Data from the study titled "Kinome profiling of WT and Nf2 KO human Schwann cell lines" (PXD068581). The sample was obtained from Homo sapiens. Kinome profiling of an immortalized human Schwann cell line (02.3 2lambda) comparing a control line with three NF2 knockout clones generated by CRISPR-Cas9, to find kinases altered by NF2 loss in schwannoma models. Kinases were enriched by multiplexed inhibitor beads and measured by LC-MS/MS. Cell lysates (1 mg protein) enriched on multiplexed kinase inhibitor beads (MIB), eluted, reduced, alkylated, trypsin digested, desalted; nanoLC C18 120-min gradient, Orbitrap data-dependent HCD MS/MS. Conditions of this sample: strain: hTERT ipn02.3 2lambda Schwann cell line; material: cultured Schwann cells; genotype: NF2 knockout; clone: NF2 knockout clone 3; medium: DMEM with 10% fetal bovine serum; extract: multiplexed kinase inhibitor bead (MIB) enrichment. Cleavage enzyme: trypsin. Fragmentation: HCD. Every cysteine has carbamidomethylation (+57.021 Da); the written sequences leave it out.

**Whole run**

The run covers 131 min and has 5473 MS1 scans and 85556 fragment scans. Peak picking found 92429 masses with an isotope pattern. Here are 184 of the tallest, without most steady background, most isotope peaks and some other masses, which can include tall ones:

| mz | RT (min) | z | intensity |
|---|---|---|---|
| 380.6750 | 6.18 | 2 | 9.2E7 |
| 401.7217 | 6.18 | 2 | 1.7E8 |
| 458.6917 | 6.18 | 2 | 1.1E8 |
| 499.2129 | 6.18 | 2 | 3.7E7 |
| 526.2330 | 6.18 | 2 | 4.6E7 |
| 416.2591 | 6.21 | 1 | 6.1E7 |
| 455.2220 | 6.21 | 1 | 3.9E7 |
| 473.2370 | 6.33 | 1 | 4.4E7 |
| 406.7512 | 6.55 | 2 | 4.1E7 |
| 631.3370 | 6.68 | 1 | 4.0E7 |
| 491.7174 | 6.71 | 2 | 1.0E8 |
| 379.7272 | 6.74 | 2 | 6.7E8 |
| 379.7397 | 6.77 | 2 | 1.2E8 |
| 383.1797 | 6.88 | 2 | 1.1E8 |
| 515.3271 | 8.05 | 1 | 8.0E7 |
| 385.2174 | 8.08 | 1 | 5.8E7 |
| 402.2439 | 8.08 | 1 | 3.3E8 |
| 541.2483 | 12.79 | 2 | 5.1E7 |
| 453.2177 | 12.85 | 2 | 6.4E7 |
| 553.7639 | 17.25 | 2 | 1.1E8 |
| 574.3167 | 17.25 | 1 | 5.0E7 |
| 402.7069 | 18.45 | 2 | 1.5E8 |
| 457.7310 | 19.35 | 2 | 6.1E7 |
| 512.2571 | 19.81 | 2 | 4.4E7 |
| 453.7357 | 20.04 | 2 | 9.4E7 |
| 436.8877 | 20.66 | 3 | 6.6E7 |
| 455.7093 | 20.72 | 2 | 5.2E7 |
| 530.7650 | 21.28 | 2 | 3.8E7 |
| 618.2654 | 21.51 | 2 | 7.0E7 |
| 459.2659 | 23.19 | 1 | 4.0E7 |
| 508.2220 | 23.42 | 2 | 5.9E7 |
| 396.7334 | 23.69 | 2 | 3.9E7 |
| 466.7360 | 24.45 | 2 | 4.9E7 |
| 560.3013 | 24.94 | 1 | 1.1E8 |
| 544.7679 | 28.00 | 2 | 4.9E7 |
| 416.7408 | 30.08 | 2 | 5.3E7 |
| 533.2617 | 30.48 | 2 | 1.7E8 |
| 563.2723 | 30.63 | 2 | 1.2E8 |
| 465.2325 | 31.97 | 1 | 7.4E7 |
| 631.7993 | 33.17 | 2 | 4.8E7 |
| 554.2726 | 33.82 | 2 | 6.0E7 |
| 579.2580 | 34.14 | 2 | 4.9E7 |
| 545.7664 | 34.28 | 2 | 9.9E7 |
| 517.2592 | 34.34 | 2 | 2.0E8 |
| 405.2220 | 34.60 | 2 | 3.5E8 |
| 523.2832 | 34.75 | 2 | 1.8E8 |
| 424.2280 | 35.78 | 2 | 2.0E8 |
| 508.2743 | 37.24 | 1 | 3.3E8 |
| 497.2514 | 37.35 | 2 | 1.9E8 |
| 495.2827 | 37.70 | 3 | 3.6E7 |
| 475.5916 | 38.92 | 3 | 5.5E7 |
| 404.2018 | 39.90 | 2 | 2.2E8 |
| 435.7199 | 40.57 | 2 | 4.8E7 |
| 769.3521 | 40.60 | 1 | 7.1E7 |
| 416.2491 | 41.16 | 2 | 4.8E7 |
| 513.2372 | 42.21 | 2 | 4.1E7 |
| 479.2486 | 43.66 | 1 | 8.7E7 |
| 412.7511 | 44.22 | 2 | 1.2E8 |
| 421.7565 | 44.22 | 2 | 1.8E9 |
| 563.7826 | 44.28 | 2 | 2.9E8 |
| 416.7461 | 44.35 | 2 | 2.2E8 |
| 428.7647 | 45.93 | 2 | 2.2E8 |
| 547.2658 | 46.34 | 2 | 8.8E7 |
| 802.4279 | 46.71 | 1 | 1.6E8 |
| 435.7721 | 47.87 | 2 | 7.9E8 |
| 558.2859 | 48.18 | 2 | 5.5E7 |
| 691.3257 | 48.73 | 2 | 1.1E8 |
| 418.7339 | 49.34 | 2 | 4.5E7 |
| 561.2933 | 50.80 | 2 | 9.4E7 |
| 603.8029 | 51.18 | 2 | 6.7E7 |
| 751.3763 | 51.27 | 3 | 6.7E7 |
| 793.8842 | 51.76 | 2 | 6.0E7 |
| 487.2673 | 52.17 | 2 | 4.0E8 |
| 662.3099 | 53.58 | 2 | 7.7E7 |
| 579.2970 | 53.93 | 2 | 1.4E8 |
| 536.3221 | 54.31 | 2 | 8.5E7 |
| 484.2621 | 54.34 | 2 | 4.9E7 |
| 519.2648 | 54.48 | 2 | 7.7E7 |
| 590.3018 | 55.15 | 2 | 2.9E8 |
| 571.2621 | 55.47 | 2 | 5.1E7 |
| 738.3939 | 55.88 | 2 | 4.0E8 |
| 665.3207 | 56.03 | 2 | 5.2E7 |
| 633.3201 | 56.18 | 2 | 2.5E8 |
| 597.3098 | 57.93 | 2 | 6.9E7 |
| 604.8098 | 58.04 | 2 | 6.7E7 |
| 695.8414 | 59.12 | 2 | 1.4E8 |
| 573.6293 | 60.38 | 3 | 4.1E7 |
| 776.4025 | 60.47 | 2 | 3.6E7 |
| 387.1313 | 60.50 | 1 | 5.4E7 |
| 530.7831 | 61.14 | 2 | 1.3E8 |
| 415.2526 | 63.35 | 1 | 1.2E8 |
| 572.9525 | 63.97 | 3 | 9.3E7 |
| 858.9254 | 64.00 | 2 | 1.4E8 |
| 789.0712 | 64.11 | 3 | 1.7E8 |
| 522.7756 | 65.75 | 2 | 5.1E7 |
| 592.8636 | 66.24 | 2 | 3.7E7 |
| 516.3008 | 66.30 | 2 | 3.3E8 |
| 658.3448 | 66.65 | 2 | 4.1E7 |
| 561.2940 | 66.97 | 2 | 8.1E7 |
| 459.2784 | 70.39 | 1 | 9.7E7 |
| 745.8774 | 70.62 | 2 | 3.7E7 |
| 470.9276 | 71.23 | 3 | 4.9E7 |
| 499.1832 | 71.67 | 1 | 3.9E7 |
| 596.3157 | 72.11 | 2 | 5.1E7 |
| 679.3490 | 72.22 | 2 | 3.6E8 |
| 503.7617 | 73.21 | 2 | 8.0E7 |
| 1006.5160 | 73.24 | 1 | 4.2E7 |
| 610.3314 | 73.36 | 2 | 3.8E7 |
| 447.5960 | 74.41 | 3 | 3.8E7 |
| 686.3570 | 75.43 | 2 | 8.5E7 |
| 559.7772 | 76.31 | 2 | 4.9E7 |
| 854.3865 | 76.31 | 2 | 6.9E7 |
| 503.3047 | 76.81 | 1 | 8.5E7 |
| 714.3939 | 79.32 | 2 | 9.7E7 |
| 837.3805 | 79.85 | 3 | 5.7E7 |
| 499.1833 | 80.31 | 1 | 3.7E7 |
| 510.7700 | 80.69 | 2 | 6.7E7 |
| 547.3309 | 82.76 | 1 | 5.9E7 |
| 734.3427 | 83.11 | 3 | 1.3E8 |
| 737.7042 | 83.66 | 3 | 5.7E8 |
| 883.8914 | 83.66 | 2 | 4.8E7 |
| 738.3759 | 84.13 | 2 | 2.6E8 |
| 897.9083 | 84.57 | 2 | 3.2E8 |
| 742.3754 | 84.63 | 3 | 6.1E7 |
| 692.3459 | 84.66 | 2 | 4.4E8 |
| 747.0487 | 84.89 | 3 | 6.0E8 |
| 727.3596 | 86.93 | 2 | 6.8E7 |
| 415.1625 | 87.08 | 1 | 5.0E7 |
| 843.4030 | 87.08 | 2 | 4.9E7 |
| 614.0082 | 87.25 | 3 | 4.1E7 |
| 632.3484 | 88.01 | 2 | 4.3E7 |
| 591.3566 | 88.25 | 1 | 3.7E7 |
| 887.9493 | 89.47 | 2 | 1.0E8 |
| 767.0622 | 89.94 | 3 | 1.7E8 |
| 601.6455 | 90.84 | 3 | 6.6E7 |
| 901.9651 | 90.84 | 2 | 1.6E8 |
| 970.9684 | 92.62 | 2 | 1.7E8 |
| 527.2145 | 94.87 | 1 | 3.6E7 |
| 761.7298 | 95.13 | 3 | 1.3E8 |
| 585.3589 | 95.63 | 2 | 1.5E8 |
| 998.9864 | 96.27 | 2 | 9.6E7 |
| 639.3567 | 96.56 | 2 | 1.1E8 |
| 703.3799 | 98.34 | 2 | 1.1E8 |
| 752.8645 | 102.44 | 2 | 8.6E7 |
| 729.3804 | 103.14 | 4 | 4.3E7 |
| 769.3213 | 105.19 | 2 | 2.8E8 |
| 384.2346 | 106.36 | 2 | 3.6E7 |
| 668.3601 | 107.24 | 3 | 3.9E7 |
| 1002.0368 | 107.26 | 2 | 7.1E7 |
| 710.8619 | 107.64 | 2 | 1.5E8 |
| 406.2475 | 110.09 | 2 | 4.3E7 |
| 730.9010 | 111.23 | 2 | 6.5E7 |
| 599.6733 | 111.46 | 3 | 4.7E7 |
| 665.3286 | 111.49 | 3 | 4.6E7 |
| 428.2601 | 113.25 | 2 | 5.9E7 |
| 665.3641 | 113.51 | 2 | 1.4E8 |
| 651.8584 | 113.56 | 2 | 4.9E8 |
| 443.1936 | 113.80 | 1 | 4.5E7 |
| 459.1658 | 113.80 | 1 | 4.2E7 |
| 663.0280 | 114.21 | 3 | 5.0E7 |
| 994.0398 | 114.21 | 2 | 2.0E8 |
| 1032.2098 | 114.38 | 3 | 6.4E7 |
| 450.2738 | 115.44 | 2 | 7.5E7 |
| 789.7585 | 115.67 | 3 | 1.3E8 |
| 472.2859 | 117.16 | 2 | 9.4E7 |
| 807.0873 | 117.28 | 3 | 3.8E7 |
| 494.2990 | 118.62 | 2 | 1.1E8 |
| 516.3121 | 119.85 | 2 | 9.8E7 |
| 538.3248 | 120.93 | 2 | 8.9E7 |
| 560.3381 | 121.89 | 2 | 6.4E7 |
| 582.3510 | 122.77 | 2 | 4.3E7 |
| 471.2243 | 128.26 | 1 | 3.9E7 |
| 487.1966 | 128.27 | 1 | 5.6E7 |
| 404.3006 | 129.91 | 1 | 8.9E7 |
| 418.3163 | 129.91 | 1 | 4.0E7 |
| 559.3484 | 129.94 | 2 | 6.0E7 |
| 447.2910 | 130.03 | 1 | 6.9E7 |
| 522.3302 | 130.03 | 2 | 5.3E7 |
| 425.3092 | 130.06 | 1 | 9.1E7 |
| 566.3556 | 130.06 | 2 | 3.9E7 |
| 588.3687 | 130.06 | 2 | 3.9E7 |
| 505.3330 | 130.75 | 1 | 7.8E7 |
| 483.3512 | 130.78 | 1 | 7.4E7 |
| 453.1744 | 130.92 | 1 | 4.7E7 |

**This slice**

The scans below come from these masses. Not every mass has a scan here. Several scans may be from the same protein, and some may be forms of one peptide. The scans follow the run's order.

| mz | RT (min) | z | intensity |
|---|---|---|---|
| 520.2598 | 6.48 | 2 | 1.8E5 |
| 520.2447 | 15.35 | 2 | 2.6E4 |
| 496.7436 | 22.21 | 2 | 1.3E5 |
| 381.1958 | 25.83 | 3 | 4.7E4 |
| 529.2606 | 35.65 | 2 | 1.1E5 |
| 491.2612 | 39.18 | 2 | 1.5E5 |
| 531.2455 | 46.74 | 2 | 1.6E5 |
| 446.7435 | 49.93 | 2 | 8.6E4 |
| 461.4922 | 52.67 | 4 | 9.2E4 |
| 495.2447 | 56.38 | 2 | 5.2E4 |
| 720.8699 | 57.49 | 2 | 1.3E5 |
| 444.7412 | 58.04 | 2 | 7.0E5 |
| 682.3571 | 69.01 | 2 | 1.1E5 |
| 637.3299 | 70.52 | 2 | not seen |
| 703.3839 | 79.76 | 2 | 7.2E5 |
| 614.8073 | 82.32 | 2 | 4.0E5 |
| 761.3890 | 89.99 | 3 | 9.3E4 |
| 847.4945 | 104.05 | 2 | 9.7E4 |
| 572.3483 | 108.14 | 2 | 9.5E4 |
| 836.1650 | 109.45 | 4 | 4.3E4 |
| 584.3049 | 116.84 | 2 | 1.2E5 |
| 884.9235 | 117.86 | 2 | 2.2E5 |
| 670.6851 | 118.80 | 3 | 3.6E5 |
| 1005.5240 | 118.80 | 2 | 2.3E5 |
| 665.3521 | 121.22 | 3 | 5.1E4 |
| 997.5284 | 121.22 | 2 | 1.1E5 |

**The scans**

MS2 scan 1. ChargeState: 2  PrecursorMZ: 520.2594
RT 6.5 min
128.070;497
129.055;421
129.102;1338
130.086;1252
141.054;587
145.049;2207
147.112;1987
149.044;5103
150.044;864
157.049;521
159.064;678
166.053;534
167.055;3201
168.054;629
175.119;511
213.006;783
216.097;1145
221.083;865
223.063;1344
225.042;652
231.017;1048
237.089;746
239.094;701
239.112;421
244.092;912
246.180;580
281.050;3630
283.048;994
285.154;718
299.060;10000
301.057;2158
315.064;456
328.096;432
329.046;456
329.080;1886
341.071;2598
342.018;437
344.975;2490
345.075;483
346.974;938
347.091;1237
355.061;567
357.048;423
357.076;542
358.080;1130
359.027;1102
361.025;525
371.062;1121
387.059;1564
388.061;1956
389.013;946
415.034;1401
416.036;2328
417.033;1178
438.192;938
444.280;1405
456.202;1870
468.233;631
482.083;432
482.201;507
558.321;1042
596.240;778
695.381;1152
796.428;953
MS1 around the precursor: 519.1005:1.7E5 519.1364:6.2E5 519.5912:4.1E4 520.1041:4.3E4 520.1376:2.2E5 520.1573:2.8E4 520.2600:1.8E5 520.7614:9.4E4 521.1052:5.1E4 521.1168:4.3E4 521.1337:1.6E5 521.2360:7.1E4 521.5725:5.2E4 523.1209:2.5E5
Best match: NETHNPTVK 90%
Fragment ions: y1 at 147.112 | y2 at 246.180 | y4 at 444.280 | y5 at 558.321 | y6 at 695.381 | y7 at 796.428 | b2 at 244.092 | b4 at 482.201 | b5 at 596.240 | y1-H2O at 129.102 | y1-NH3 at 130.086 | a2 at 216.097

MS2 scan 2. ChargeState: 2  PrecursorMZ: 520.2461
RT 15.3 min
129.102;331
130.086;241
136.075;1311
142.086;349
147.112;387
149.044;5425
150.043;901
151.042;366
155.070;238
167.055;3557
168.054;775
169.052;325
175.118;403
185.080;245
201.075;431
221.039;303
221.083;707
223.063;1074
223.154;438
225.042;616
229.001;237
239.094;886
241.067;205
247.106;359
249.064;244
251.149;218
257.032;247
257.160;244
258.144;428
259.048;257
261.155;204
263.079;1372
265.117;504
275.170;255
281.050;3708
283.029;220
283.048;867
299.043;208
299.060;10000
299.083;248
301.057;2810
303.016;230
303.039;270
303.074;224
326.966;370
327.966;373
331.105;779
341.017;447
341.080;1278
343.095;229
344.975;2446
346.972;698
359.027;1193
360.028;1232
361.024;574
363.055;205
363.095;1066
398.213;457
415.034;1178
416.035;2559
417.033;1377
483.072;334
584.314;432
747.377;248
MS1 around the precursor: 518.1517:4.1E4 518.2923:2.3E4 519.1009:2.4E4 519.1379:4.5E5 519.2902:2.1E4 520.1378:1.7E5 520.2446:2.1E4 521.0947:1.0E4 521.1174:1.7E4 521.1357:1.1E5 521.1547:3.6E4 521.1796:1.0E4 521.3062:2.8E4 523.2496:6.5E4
Best match: EYYSVHNK 90%
Fragment ions: y1 at 147.112 | y2 at 261.155 | y3 at 398.213 | y5 at 584.314 | y6 at 747.377 | y1-H2O at 129.102 | y1-NH3 at 130.086 | a2 at 265.117 | Y immonium at 136.075

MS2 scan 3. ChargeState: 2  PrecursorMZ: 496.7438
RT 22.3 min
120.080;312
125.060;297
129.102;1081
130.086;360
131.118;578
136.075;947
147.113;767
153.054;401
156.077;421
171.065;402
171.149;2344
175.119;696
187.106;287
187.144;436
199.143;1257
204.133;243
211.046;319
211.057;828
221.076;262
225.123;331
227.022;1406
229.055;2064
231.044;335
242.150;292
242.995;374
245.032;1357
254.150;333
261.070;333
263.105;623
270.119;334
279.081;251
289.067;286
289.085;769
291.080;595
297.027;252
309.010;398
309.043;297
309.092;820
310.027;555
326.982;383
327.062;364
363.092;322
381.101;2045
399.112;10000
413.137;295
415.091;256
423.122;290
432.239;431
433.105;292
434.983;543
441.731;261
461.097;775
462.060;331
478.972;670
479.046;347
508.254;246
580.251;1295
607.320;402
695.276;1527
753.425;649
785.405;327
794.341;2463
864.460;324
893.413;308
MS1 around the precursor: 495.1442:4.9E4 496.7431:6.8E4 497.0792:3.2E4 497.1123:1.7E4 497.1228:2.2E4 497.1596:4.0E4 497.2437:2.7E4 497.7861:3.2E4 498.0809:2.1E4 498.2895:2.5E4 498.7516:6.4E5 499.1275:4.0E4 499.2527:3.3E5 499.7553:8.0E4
Best match: VVVDACSSR 99%
Fragment ions: y1 at 175.119 | y5 at 580.251 | y6 at 695.276 | y7 at 794.341 | y8 at 893.413 | b2 at 199.143 | a2 at 171.149

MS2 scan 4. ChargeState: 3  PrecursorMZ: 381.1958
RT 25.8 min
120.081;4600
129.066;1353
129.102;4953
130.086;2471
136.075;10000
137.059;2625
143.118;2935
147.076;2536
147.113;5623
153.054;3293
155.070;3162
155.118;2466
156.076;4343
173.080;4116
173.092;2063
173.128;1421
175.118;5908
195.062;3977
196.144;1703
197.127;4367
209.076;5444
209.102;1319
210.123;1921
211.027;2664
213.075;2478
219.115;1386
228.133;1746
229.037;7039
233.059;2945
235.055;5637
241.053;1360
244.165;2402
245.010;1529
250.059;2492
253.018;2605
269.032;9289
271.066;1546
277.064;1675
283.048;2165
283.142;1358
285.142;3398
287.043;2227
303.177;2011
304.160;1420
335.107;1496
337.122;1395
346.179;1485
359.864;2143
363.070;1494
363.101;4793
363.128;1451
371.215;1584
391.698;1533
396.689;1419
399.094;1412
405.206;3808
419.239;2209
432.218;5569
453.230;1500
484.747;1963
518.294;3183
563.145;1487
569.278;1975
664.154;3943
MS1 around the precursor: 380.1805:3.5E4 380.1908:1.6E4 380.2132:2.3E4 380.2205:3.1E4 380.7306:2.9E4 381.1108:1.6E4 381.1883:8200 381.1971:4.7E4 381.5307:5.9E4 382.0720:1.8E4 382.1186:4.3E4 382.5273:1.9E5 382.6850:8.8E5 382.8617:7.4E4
Best match: M(+15.99)VINVHEAGR 90%
Fragment ions: y1 at 175.118 | y3 at 303.177 | y4 at 432.218 | y5 at 569.278 | y5 2+ at 285.142 | y7 2+ at 391.698 | a2 at 219.115 | precursor-CH4SO 3+ at 359.864

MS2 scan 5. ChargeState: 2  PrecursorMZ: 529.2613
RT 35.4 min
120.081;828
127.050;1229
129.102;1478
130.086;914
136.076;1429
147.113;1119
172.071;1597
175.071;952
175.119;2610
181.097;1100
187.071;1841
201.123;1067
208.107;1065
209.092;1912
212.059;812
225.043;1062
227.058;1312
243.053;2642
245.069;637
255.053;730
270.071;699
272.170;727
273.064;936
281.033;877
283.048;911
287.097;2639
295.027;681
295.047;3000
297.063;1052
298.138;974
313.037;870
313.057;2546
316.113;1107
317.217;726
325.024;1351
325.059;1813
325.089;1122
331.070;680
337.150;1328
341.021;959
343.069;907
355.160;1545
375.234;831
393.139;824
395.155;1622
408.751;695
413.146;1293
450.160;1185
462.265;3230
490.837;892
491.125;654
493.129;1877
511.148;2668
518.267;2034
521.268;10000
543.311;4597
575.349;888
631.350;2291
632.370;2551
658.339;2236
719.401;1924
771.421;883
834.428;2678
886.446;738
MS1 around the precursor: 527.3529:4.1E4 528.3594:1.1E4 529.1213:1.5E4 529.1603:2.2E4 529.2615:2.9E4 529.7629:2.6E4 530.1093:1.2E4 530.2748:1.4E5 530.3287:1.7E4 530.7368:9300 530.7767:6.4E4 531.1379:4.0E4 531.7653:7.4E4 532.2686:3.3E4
Best match: GNDIDPEAVK 99%
Fragment ions: y1 at 147.113 | y3 at 317.217 | y5 at 543.311 | y6 at 658.339 | y7 at 771.421 | y8 at 886.446 | b2 at 172.071 | b3 at 287.097 | y1-H2O at 129.102 | y1-NH3 at 130.086 | b3-NH3 at 270.071

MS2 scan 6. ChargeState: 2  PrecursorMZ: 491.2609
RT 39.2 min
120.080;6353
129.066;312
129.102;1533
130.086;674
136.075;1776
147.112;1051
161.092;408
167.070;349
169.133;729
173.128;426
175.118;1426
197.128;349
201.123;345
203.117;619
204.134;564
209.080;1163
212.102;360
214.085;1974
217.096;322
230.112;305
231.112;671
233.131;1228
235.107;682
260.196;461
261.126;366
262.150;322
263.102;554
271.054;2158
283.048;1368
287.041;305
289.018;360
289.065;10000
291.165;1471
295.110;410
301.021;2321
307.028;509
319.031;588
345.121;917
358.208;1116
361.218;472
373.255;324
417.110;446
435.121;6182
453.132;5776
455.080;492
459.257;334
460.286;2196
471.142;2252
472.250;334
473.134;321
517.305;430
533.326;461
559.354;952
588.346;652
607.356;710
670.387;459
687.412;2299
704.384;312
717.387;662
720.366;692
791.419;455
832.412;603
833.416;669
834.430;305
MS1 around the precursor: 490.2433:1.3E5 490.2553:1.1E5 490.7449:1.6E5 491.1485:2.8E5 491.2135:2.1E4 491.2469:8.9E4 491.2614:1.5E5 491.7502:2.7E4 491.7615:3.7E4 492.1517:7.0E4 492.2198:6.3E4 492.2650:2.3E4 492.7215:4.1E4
Best match: FM(+15.99)QVVVSR 99%
Fragment ions: y1 at 175.118 | y2 at 262.150 | y3 at 361.218 | y4 at 460.286 | y5 at 559.354 | y6 at 687.412 | b2 at 295.110 | b6 at 720.366 | y6-NH3 at 670.387 | b2-CH4SO at 231.112 | F immonium at 120.080

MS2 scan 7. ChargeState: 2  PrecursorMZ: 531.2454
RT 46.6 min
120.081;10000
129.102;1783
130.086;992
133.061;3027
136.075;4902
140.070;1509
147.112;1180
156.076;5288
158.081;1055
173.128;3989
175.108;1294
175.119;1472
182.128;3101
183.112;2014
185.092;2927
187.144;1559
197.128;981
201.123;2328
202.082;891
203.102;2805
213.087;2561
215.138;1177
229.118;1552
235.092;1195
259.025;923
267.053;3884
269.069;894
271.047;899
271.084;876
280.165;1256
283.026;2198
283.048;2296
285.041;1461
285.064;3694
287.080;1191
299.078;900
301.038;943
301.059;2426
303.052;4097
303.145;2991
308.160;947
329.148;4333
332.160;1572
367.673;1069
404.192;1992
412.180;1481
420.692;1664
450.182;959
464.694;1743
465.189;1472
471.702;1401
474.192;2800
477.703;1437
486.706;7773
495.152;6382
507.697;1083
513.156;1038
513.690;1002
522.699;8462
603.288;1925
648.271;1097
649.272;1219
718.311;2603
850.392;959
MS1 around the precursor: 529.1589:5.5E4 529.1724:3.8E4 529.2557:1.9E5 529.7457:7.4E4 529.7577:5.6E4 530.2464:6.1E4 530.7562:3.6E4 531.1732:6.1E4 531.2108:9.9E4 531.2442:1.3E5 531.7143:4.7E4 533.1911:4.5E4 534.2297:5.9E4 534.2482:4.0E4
Best match: ETLDAQTFH 80%
Fragment ions: y1 at 156.076 | y2 at 303.145 | y3 at 404.192 | y5 at 603.288 | y6 at 718.311 | b2-H2O at 213.087 | a2 at 203.102 | F immonium at 120.081

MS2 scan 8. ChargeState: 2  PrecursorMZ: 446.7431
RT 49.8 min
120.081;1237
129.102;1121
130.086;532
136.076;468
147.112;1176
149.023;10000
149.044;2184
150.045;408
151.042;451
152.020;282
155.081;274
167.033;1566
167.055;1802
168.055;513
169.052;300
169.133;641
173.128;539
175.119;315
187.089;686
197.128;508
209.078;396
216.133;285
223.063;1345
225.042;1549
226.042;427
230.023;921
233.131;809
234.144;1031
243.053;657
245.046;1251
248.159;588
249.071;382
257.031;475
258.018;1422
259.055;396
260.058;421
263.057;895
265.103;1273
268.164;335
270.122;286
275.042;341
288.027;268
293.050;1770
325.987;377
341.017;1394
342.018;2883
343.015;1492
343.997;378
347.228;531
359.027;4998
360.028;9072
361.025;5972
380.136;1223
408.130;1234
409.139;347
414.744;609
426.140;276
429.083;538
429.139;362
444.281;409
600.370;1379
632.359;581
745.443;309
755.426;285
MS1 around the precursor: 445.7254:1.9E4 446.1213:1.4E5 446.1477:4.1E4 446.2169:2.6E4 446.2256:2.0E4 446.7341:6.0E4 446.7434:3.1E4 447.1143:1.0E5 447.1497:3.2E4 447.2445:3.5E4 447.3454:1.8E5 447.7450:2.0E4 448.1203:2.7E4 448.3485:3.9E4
Best match: M(+15.99)LDGILSK 80%; else M(+15.99)LVIDASK 5%
Different peptides fit this precursor.
Fragment ions, taking the likeliest candidate: y1 at 147.112 | y2 at 234.144 | y3 at 347.228 | y6 at 632.359 | y7 at 745.443 | y1-H2O at 129.102 | y1-NH3 at 130.086 | y2-H2O at 216.133 | b2-CH4SO at 197.128 | a2 at 233.131 | precursor-CH4SO 2+ at 414.744

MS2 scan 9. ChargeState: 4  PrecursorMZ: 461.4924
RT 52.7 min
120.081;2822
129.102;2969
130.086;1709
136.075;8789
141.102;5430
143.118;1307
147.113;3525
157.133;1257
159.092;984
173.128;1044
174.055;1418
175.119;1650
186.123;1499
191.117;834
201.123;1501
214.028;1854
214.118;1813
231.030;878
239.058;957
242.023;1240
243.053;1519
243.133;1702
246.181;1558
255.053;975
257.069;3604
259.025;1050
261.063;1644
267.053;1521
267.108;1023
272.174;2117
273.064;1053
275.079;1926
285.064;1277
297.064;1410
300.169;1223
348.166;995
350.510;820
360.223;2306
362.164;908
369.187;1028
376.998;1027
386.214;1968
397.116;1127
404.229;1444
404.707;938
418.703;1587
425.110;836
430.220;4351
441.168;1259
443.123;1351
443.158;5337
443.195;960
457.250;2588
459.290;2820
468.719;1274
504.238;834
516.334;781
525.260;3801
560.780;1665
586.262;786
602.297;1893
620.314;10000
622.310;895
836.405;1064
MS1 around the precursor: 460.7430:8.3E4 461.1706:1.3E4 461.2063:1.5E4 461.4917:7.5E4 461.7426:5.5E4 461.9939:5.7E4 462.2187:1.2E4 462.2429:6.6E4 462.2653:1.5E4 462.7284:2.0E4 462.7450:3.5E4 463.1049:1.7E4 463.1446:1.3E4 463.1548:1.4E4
Best match: IGEHYVHVNATYVNVK 90%
Fragment ions: y1 at 147.113 | y2 at 246.181 | y3 at 360.223 | y4 at 459.290 | b7 at 836.405 | b7 2+ at 418.703 | b9 2+ at 525.260 | b9 3+ at 350.510 | b10 2+ at 560.780 | y1-H2O at 129.102 | y1-NH3 at 130.086 | b11-H2O 2+ at 602.297 | a2 at 143.118 | Y immonium at 136.075

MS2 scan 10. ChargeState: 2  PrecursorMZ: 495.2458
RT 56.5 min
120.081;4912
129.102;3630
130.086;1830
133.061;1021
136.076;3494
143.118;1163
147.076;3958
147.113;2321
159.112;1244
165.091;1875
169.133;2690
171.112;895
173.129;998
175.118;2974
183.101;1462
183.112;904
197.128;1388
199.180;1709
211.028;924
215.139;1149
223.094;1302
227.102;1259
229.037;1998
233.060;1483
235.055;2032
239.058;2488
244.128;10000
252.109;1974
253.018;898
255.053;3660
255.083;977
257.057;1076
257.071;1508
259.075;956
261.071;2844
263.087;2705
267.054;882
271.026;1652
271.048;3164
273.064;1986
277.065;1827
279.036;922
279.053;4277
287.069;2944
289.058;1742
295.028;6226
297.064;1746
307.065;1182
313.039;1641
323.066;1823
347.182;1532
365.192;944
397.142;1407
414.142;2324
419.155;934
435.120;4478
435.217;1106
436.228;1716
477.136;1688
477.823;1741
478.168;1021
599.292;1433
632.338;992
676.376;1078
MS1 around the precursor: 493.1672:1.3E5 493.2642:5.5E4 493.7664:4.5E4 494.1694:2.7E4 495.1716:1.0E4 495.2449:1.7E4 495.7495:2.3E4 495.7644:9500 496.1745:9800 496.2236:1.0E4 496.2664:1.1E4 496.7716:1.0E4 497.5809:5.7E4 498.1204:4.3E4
Best match: HNIAYFPQ 99%
Fragment ions: y1 at 147.076 | y2 at 244.128 | b2 at 252.109 | b3 at 365.192 | b4 at 436.228 | b5 at 599.292 | y2-NH3 at 227.102 | b3-H2O at 347.182 | F immonium at 120.081 | Y immonium at 136.076

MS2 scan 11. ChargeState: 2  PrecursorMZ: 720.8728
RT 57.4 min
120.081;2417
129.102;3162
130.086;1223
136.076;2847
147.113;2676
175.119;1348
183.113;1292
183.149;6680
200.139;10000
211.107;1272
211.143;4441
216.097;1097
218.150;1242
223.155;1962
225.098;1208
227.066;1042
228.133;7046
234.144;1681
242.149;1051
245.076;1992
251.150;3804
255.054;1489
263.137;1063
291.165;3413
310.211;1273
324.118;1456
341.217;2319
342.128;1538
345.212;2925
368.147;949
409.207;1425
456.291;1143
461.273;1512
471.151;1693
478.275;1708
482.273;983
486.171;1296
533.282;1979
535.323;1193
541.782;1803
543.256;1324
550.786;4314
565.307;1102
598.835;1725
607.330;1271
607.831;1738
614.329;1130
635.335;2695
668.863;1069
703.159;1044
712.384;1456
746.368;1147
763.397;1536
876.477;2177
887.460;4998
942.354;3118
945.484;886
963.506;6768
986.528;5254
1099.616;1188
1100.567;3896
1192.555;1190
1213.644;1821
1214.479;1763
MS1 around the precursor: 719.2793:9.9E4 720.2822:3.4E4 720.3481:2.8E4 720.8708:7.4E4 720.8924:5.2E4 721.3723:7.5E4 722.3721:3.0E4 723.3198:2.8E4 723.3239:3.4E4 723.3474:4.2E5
Best match: EDPIVYEIHPTK 99%
Fragment ions: y1 at 147.113 | y3 at 345.212 | y4 at 482.273 | y7 at 887.460 | y8 at 986.528 | y9 at 1099.616 | y10 2+ at 598.835 | b2 at 245.076 | b3 at 342.128 | y1-H2O at 129.102 | y1-NH3 at 130.086 | b2-H2O at 227.066 | b3-H2O at 324.118 | internal-PIV at 310.211 | internal-YEIH at 543.256 | Y immonium at 136.076
Probable co-eluting peptide: NLLHSLQSSGIGSK, 2+, precursor 720.89. Ions: b2 at 228.133 | y2 at 234.144 | y3 at 291.165 | b3 at 341.217 | y5 at 461.273 | b4 at 478.275 | b5 at 565.307 | y7 at 635.335 | y8 at 763.397 | y9 at 876.477 | y10 at 963.506 | y11 at 1100.567 | y12 at 1213.644

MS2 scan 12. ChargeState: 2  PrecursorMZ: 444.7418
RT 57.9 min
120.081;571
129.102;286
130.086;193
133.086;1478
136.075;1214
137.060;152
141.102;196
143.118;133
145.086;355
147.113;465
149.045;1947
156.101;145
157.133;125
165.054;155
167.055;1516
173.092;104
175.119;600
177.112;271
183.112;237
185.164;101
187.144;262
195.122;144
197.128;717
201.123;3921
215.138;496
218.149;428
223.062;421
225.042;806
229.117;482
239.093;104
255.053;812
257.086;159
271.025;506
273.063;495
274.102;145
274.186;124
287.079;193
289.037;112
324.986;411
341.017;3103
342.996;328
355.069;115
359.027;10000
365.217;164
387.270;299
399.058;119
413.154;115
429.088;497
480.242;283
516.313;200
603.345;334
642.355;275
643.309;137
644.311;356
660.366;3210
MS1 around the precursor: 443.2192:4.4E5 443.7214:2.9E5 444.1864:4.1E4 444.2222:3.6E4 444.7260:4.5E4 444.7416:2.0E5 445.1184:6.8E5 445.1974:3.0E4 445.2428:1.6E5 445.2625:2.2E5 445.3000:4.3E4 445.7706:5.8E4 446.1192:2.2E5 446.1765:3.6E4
Best match: DLGSELVR 99%
Fragment ions: y1 at 175.119 | y2 at 274.186 | y3 at 387.270 | y4 at 516.313 | y5 at 603.345 | y6 at 660.366 | b2 at 229.117 | y6-H2O at 642.355 | a2 at 201.123 | internal-GSE at 274.102

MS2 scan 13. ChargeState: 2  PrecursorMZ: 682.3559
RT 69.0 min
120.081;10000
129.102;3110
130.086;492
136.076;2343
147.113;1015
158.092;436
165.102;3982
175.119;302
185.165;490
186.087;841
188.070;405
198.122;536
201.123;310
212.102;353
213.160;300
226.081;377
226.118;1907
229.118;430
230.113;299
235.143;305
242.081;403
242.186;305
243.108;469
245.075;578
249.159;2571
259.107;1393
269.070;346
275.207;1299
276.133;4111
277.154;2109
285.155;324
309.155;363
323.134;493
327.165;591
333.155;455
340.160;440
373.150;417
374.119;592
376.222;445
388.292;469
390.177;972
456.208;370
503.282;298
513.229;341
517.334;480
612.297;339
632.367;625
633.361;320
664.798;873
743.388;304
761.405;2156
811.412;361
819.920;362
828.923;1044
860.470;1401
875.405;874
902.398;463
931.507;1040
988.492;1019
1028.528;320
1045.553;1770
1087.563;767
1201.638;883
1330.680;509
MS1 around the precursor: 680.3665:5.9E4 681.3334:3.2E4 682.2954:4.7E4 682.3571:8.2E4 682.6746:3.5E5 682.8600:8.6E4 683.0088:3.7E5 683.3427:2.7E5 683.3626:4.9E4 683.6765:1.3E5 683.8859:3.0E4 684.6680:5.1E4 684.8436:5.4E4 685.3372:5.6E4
Best match: IYVLNEEDLQK 80%
Fragment ions: y1 at 147.113 | y4 at 503.282 | y7 at 875.405 | y8 at 988.492 | y9 at 1087.563 | b2 at 277.154 | b3 at 376.222 | y1-H2O at 129.102 | y1-NH3 at 130.086 | a2 at 249.159 | Y immonium at 136.076

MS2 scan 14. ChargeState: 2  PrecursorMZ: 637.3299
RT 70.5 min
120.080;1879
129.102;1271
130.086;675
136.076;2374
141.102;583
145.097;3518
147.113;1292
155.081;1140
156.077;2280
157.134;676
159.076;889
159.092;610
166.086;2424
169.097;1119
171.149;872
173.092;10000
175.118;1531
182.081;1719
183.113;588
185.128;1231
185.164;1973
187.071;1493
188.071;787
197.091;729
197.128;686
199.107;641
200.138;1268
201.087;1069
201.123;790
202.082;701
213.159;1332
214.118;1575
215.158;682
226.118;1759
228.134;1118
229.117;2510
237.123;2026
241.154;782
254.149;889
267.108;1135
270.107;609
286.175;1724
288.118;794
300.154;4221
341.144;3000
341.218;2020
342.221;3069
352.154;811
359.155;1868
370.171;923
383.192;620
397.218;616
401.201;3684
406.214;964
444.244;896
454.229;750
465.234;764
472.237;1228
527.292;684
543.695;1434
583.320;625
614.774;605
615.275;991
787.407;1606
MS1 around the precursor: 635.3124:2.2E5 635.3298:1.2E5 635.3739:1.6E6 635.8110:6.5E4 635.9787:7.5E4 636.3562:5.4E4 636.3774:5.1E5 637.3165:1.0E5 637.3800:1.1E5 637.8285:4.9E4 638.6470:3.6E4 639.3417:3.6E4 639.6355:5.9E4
Best match: VNSSVGFSVLQH 80%
Fragment ions: y1 at 156.077 | y3 at 397.218 | y5 at 583.320 | y7 at 787.407 | b2 at 214.118 | y2-NH3 at 267.108 | b2-NH3 at 197.091 | b4-H2O at 370.171 | F immonium at 120.080

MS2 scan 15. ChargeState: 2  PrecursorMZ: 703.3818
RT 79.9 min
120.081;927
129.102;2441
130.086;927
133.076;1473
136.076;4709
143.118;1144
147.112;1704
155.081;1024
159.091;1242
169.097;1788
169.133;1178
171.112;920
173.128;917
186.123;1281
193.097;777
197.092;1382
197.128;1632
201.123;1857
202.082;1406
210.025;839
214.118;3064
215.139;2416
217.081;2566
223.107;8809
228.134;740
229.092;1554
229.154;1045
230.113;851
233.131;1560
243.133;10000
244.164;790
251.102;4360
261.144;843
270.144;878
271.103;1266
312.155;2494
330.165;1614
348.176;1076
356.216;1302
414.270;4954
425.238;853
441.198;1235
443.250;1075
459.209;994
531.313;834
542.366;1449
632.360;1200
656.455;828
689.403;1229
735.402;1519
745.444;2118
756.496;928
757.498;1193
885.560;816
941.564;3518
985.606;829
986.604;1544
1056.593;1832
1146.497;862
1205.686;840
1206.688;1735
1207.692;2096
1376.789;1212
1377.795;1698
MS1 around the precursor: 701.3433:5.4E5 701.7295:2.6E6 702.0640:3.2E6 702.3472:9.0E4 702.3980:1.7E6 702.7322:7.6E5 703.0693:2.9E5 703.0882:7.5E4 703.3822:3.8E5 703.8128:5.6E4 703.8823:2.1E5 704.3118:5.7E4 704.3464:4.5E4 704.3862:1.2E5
Best match: SYVDPVITSISPK 99%
Fragment ions: y1 at 147.112 | y2 at 244.164 | y5 at 531.313 | y6 at 632.360 | y7 at 745.444 | y9 at 941.564 | y10 at 1056.593 | b2 at 251.102 | y1-H2O at 129.102 | y1-NH3 at 130.086 | a2 at 223.107 | internal-VDP at 312.155 | internal-DPVI at 425.238 | Y immonium at 136.076

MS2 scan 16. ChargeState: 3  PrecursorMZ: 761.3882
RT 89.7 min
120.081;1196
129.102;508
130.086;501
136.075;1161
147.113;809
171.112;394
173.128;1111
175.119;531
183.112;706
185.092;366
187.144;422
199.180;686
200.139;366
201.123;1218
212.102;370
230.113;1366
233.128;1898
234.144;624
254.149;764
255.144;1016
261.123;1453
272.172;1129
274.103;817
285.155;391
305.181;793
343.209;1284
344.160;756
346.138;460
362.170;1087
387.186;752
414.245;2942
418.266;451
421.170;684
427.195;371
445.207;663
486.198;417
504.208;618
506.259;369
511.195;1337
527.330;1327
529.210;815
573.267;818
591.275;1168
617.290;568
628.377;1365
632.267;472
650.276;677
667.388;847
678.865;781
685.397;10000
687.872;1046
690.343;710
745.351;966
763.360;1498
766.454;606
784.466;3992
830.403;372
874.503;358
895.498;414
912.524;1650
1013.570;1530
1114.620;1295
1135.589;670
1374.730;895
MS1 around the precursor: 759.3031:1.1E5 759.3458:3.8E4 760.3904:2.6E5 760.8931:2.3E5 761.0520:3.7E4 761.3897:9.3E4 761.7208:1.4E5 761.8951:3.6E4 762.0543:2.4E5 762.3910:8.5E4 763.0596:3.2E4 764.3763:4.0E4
Best match: unidentified

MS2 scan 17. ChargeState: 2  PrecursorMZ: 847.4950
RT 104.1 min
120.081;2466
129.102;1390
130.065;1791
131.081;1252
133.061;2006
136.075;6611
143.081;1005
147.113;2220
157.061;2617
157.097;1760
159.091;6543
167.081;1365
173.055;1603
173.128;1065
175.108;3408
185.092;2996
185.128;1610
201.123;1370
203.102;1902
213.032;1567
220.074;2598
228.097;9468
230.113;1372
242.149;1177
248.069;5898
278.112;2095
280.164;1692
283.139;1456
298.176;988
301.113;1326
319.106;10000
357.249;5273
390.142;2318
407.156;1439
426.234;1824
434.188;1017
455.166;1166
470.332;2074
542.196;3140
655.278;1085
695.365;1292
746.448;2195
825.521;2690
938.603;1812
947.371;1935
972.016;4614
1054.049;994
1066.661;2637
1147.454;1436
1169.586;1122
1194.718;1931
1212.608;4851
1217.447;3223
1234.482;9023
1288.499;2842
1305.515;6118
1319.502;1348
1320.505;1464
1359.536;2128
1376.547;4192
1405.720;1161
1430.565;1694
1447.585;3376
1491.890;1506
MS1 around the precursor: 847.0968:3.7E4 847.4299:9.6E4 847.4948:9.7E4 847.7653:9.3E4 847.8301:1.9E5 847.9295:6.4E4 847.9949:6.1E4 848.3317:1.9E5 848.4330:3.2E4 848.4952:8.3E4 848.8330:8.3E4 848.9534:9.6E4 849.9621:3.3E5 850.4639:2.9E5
Best match: TTPSLQQLNLQLPLK 99%
Fragment ions: y1 at 147.113 | y3 at 357.249 | y4 at 470.332 | y7 at 825.521 | y8 at 938.603 | y9 at 1066.661 | y10 at 1194.718 | y13 at 1491.890 | y13 2+ at 746.448 | b2 at 203.102 | y1-H2O at 129.102 | b2-H2O at 185.092 | a2 at 175.108

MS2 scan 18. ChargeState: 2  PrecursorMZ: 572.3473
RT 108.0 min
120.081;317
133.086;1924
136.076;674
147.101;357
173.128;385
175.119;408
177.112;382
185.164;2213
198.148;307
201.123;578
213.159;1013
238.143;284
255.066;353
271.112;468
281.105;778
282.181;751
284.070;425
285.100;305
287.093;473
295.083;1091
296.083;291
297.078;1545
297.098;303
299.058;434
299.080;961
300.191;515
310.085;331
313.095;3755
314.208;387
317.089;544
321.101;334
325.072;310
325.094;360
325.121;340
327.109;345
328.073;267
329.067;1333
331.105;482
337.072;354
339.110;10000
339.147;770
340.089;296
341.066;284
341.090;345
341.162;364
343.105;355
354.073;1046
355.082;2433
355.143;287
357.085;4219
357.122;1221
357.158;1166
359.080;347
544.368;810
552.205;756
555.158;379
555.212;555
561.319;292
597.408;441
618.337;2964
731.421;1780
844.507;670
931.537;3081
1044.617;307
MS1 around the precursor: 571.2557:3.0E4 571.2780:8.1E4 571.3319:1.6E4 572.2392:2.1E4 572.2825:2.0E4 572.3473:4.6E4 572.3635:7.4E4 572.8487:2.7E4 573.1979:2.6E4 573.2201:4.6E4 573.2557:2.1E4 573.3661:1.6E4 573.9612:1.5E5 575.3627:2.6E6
Best match: VLSLLGICLR 99%
Fragment ions: y1 at 175.119 | y4 at 561.319 | y5 at 618.337 | y6 at 731.421 | y7 at 844.507 | y8 at 931.537 | y9 at 1044.617 | b2 at 213.159 | b3 at 300.191 | b3-H2O at 282.181 | a2 at 185.164 | internal-LSL at 314.208

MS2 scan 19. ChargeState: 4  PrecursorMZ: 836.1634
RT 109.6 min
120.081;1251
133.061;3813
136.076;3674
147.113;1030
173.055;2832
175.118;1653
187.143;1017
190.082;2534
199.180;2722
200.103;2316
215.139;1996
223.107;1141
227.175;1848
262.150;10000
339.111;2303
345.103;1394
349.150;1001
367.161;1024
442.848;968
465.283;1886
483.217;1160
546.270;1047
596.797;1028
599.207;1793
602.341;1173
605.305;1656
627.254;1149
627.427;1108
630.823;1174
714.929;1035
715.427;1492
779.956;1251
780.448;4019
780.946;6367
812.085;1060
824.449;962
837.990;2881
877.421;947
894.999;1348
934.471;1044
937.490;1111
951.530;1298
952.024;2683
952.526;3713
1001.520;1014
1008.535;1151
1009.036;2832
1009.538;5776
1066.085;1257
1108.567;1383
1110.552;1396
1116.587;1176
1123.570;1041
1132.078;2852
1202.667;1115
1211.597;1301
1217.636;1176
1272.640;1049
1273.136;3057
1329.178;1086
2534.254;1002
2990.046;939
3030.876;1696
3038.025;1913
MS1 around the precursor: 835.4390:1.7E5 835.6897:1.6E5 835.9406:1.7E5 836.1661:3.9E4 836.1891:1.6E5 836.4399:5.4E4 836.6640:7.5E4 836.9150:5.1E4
Best match: none found

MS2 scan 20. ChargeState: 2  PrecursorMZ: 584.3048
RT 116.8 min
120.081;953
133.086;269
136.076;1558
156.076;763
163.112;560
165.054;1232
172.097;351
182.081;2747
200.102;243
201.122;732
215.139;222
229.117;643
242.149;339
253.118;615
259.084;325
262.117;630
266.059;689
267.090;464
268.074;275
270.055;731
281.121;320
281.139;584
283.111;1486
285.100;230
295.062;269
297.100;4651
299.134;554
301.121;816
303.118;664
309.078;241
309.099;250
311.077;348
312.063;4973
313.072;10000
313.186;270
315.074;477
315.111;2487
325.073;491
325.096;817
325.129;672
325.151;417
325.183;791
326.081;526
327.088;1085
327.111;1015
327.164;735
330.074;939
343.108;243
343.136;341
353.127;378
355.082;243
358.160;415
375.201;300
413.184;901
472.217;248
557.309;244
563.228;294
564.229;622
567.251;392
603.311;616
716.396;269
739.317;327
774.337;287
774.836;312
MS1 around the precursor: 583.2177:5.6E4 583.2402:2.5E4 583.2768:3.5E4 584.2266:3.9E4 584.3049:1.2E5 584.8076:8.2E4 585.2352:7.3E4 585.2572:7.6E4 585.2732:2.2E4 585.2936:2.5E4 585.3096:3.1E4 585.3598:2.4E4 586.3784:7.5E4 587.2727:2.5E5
Best match: EVFNILQAAY 75%
Fragment ions: y1 at 182.081 | y2 at 253.118 | b2 at 229.117 | b5 at 603.311 | b6 at 716.396 | b4-H2O at 472.217 | a2 at 201.122 | F immonium at 120.081 | Y immonium at 136.076

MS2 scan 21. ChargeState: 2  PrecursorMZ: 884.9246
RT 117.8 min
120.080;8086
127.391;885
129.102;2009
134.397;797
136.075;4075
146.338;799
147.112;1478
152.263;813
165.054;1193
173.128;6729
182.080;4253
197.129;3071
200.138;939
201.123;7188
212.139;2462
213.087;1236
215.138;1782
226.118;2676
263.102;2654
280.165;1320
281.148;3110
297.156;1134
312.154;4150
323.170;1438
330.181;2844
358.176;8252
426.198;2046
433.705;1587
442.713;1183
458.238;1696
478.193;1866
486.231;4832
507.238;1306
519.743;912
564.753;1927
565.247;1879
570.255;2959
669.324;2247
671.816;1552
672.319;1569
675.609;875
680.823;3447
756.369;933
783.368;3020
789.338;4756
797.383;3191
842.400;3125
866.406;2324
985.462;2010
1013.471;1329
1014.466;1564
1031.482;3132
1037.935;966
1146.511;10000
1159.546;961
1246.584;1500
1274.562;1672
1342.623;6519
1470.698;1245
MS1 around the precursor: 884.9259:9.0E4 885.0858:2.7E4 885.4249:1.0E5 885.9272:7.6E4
Best match: GAPPYPDVNTFDITVY 99%
Fragment ions: y1 at 182.080 | y2 at 281.148 | b3 at 226.118 | b4 at 323.170 | b5 at 486.231 | b8 at 797.383 | b11 at 1159.546 | b12 at 1274.562 | a5 at 458.238 | internal-PDV at 312.154 | internal-PPY at 358.176 | internal-PDVN at 426.198 | internal-NTFD at 478.193 | internal-PPYPD at 570.255 | internal-PPYPDV at 669.324 | F immonium at 120.080 | Y immonium at 136.075

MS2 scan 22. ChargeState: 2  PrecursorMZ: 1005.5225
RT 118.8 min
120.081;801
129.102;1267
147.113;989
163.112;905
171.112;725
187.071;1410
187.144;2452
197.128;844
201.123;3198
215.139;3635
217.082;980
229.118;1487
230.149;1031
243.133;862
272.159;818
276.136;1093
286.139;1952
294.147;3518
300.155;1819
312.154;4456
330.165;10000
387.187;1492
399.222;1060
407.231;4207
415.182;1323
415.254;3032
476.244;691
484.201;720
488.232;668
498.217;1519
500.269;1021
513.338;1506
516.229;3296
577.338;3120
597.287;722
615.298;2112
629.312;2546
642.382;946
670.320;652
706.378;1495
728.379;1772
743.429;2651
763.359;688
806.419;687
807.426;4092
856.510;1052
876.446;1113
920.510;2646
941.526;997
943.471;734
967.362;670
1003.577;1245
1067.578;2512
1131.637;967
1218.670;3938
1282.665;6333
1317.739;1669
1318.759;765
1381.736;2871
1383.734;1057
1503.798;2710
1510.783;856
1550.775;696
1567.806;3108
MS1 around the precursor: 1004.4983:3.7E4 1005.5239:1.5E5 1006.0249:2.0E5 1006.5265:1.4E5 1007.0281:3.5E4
Best match: ITDIGEVSQFLTEGIIM(+15.99)K 99%
Fragment ions: y1 at 147.113 | y2 at 294.147 | y3 at 407.231 | y5 at 577.338 | y6 at 706.378 | y7 at 807.426 | y8 at 920.510 | y9 at 1067.578 | y11 at 1282.665 | y12 at 1381.736 | y13 at 1510.783 | y14 at 1567.806 | b2 at 215.139 | b3 at 330.165 | b5 at 500.269 | b6 at 629.312 | b7 at 728.379 | b9 at 943.471 | y1-H2O at 129.102 | y2-CH4SO at 230.149 | y2-H2O at 276.136 | y5-CH4SO at 513.338 | y6-CH4SO at 642.382 | y7-CH4SO at 743.429 | y8-CH4SO at 856.510 | y9-CH4SO at 1003.577 | y10-CH4SO at 1131.637 | y11-CH4SO at 1218.670 | y12-CH4SO at 1317.739 | y14-CH4SO at 1503.798 | y14-NH3 at 1550.775 | b2-H2O at 197.128 | b3-H2O at 312.154 | a2 at 187.144 | internal-IG at 171.112 | internal-GE at 187.071 | internal-DI-CO at 201.123 | internal-TD at 217.082 | internal-DI at 229.118 | internal-DIG at 286.139 | internal-IGE at 300.155 | internal-TDIG at 387.187 | internal-IGEV at 399.222 | internal-DIGE at 415.182 | F immonium at 120.081

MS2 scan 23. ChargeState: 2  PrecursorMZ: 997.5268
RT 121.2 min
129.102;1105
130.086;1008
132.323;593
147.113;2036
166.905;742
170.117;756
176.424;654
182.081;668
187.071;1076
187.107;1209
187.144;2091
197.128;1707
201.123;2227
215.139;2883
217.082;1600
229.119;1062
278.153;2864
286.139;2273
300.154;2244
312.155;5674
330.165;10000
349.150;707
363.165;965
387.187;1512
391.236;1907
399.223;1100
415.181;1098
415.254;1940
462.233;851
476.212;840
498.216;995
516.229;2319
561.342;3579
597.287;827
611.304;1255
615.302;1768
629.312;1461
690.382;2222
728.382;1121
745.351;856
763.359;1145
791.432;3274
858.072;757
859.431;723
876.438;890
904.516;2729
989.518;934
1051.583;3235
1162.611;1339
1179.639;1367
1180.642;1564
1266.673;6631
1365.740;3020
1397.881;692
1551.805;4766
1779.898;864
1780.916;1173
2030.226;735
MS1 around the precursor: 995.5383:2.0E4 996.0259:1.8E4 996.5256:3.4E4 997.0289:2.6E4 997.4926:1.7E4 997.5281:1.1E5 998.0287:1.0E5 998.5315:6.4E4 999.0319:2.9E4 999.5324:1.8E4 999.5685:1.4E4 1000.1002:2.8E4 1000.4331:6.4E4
Against scan 22, this peptide measures about 15.99 Da lighter. Recurring here: that scan's b2, b3, b6, b7 and y1. Shifted by that mass: that scan's y2 to 278.153, y3 to 391.236, y5 to 561.342, y6 to 690.382, y7 to 791.432.
Best match: ITDIGEVSQFLTEGIIMK 99%
Fragment ions: y1 at 147.113 | y2 at 278.153 | y3 at 391.236 | y5 at 561.342 | y6 at 690.382 | y7 at 791.432 | y8 at 904.516 | y9 at 1051.583 | y10 at 1179.639 | y11 at 1266.673 | y12 at 1365.740 | y14 at 1551.805 | b2 at 215.139 | b3 at 330.165 | b6 at 629.312 | b7 at 728.382 | y1-H2O at 129.102 | y1-NH3 at 130.086 | y10-NH3 at 1162.611 | b2-H2O at 197.128 | b3-H2O at 312.155 | b6-H2O at 611.304 | a2 at 187.144 | internal-GE at 187.071 | internal-VS at 187.107 | internal-DI-CO at 201.123 | internal-TD at 217.082 | internal-DI at 229.119 | internal-DIG at 286.139 | internal-IGE at 300.154 | internal-SQF at 363.165 | internal-TDIG at 387.187 | internal-IGEV at 399.223 | internal-DIGE at 415.181 | internal-VSQF at 462.233 | y10 isotope at 1180.642

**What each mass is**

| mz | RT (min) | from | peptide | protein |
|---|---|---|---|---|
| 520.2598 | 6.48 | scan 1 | NETHNPTVK | MET |
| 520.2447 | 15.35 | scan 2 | EYYSVHNK | MET |
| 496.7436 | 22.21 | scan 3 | VVVDACSSR | ISOC2 |
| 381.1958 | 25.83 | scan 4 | M(+15.99)VINVHEAGR | MET |
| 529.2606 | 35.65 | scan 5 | GNDIDPEAVK | MET |
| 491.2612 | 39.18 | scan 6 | FM(+15.99)QVVVSR | MET |
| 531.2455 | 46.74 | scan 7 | ETLDAQTFH (uncertain) | MET, if the peptide is right |
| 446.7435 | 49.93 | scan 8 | M(+15.99)LDGILSK (uncertain) | MET, if the peptide is right |
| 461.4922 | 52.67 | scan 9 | IGEHYVHVNATYVNVK | MET |
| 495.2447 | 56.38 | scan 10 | HNIAYFPQ | ISOC2 |
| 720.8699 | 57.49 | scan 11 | EDPIVYEIHPTK | MET |
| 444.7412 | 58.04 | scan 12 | DLGSELVR | MET |
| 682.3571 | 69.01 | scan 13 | IYVLNEEDLQK (uncertain) | MET, if the peptide is right |
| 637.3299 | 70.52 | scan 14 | VNSSVGFSVLQH (uncertain) | TIAL1, if the peptide is right |
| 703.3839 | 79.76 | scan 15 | SYVDPVITSISPK | MET |
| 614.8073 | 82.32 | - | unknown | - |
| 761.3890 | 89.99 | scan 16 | unknown | - |
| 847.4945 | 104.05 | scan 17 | TTPSLQQLNLQLPLK | MET |
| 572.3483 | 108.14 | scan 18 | VLSLLGICLR | MET |
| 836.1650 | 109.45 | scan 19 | unknown | - |
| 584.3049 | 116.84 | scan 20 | EVFNILQAAY (uncertain) | MET, if the peptide is right |
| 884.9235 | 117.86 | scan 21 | GAPPYPDVNTFDITVY | MET |
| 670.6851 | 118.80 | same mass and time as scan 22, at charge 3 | ITDIGEVSQFLTEGIIM(+15.99)K | MET |
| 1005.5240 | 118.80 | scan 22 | ITDIGEVSQFLTEGIIM(+15.99)K | MET |
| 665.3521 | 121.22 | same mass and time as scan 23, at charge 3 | ITDIGEVSQFLTEGIIMK | MET |
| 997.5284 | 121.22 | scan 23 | ITDIGEVSQFLTEGIIMK | MET |

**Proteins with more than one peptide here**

- Scans 1, 2, 4, 5, 6, 9, 11, 12, 15, 17, 18, 21, 22 and 23: 13 peptides of Hepatocyte growth factor receptor (MET, P08581). These scans cover residues 462-469, 653-665, 740-751, 775-784, 802-816, 862-871, 963-970, 1115-1132, 1139-1148, 1171-1179, 1233-1240, 1280-1295 and 1345-1360 of its 1390 residues. Scans 7, 8, 13 and 20 may belong here too.
- Scans 3 and 10: 2 peptides of Isochorismatase domain-containing protein 2 (ISOC2, Q96AB3). These scans cover residues 29-36 and 131-139 of its 205 residues.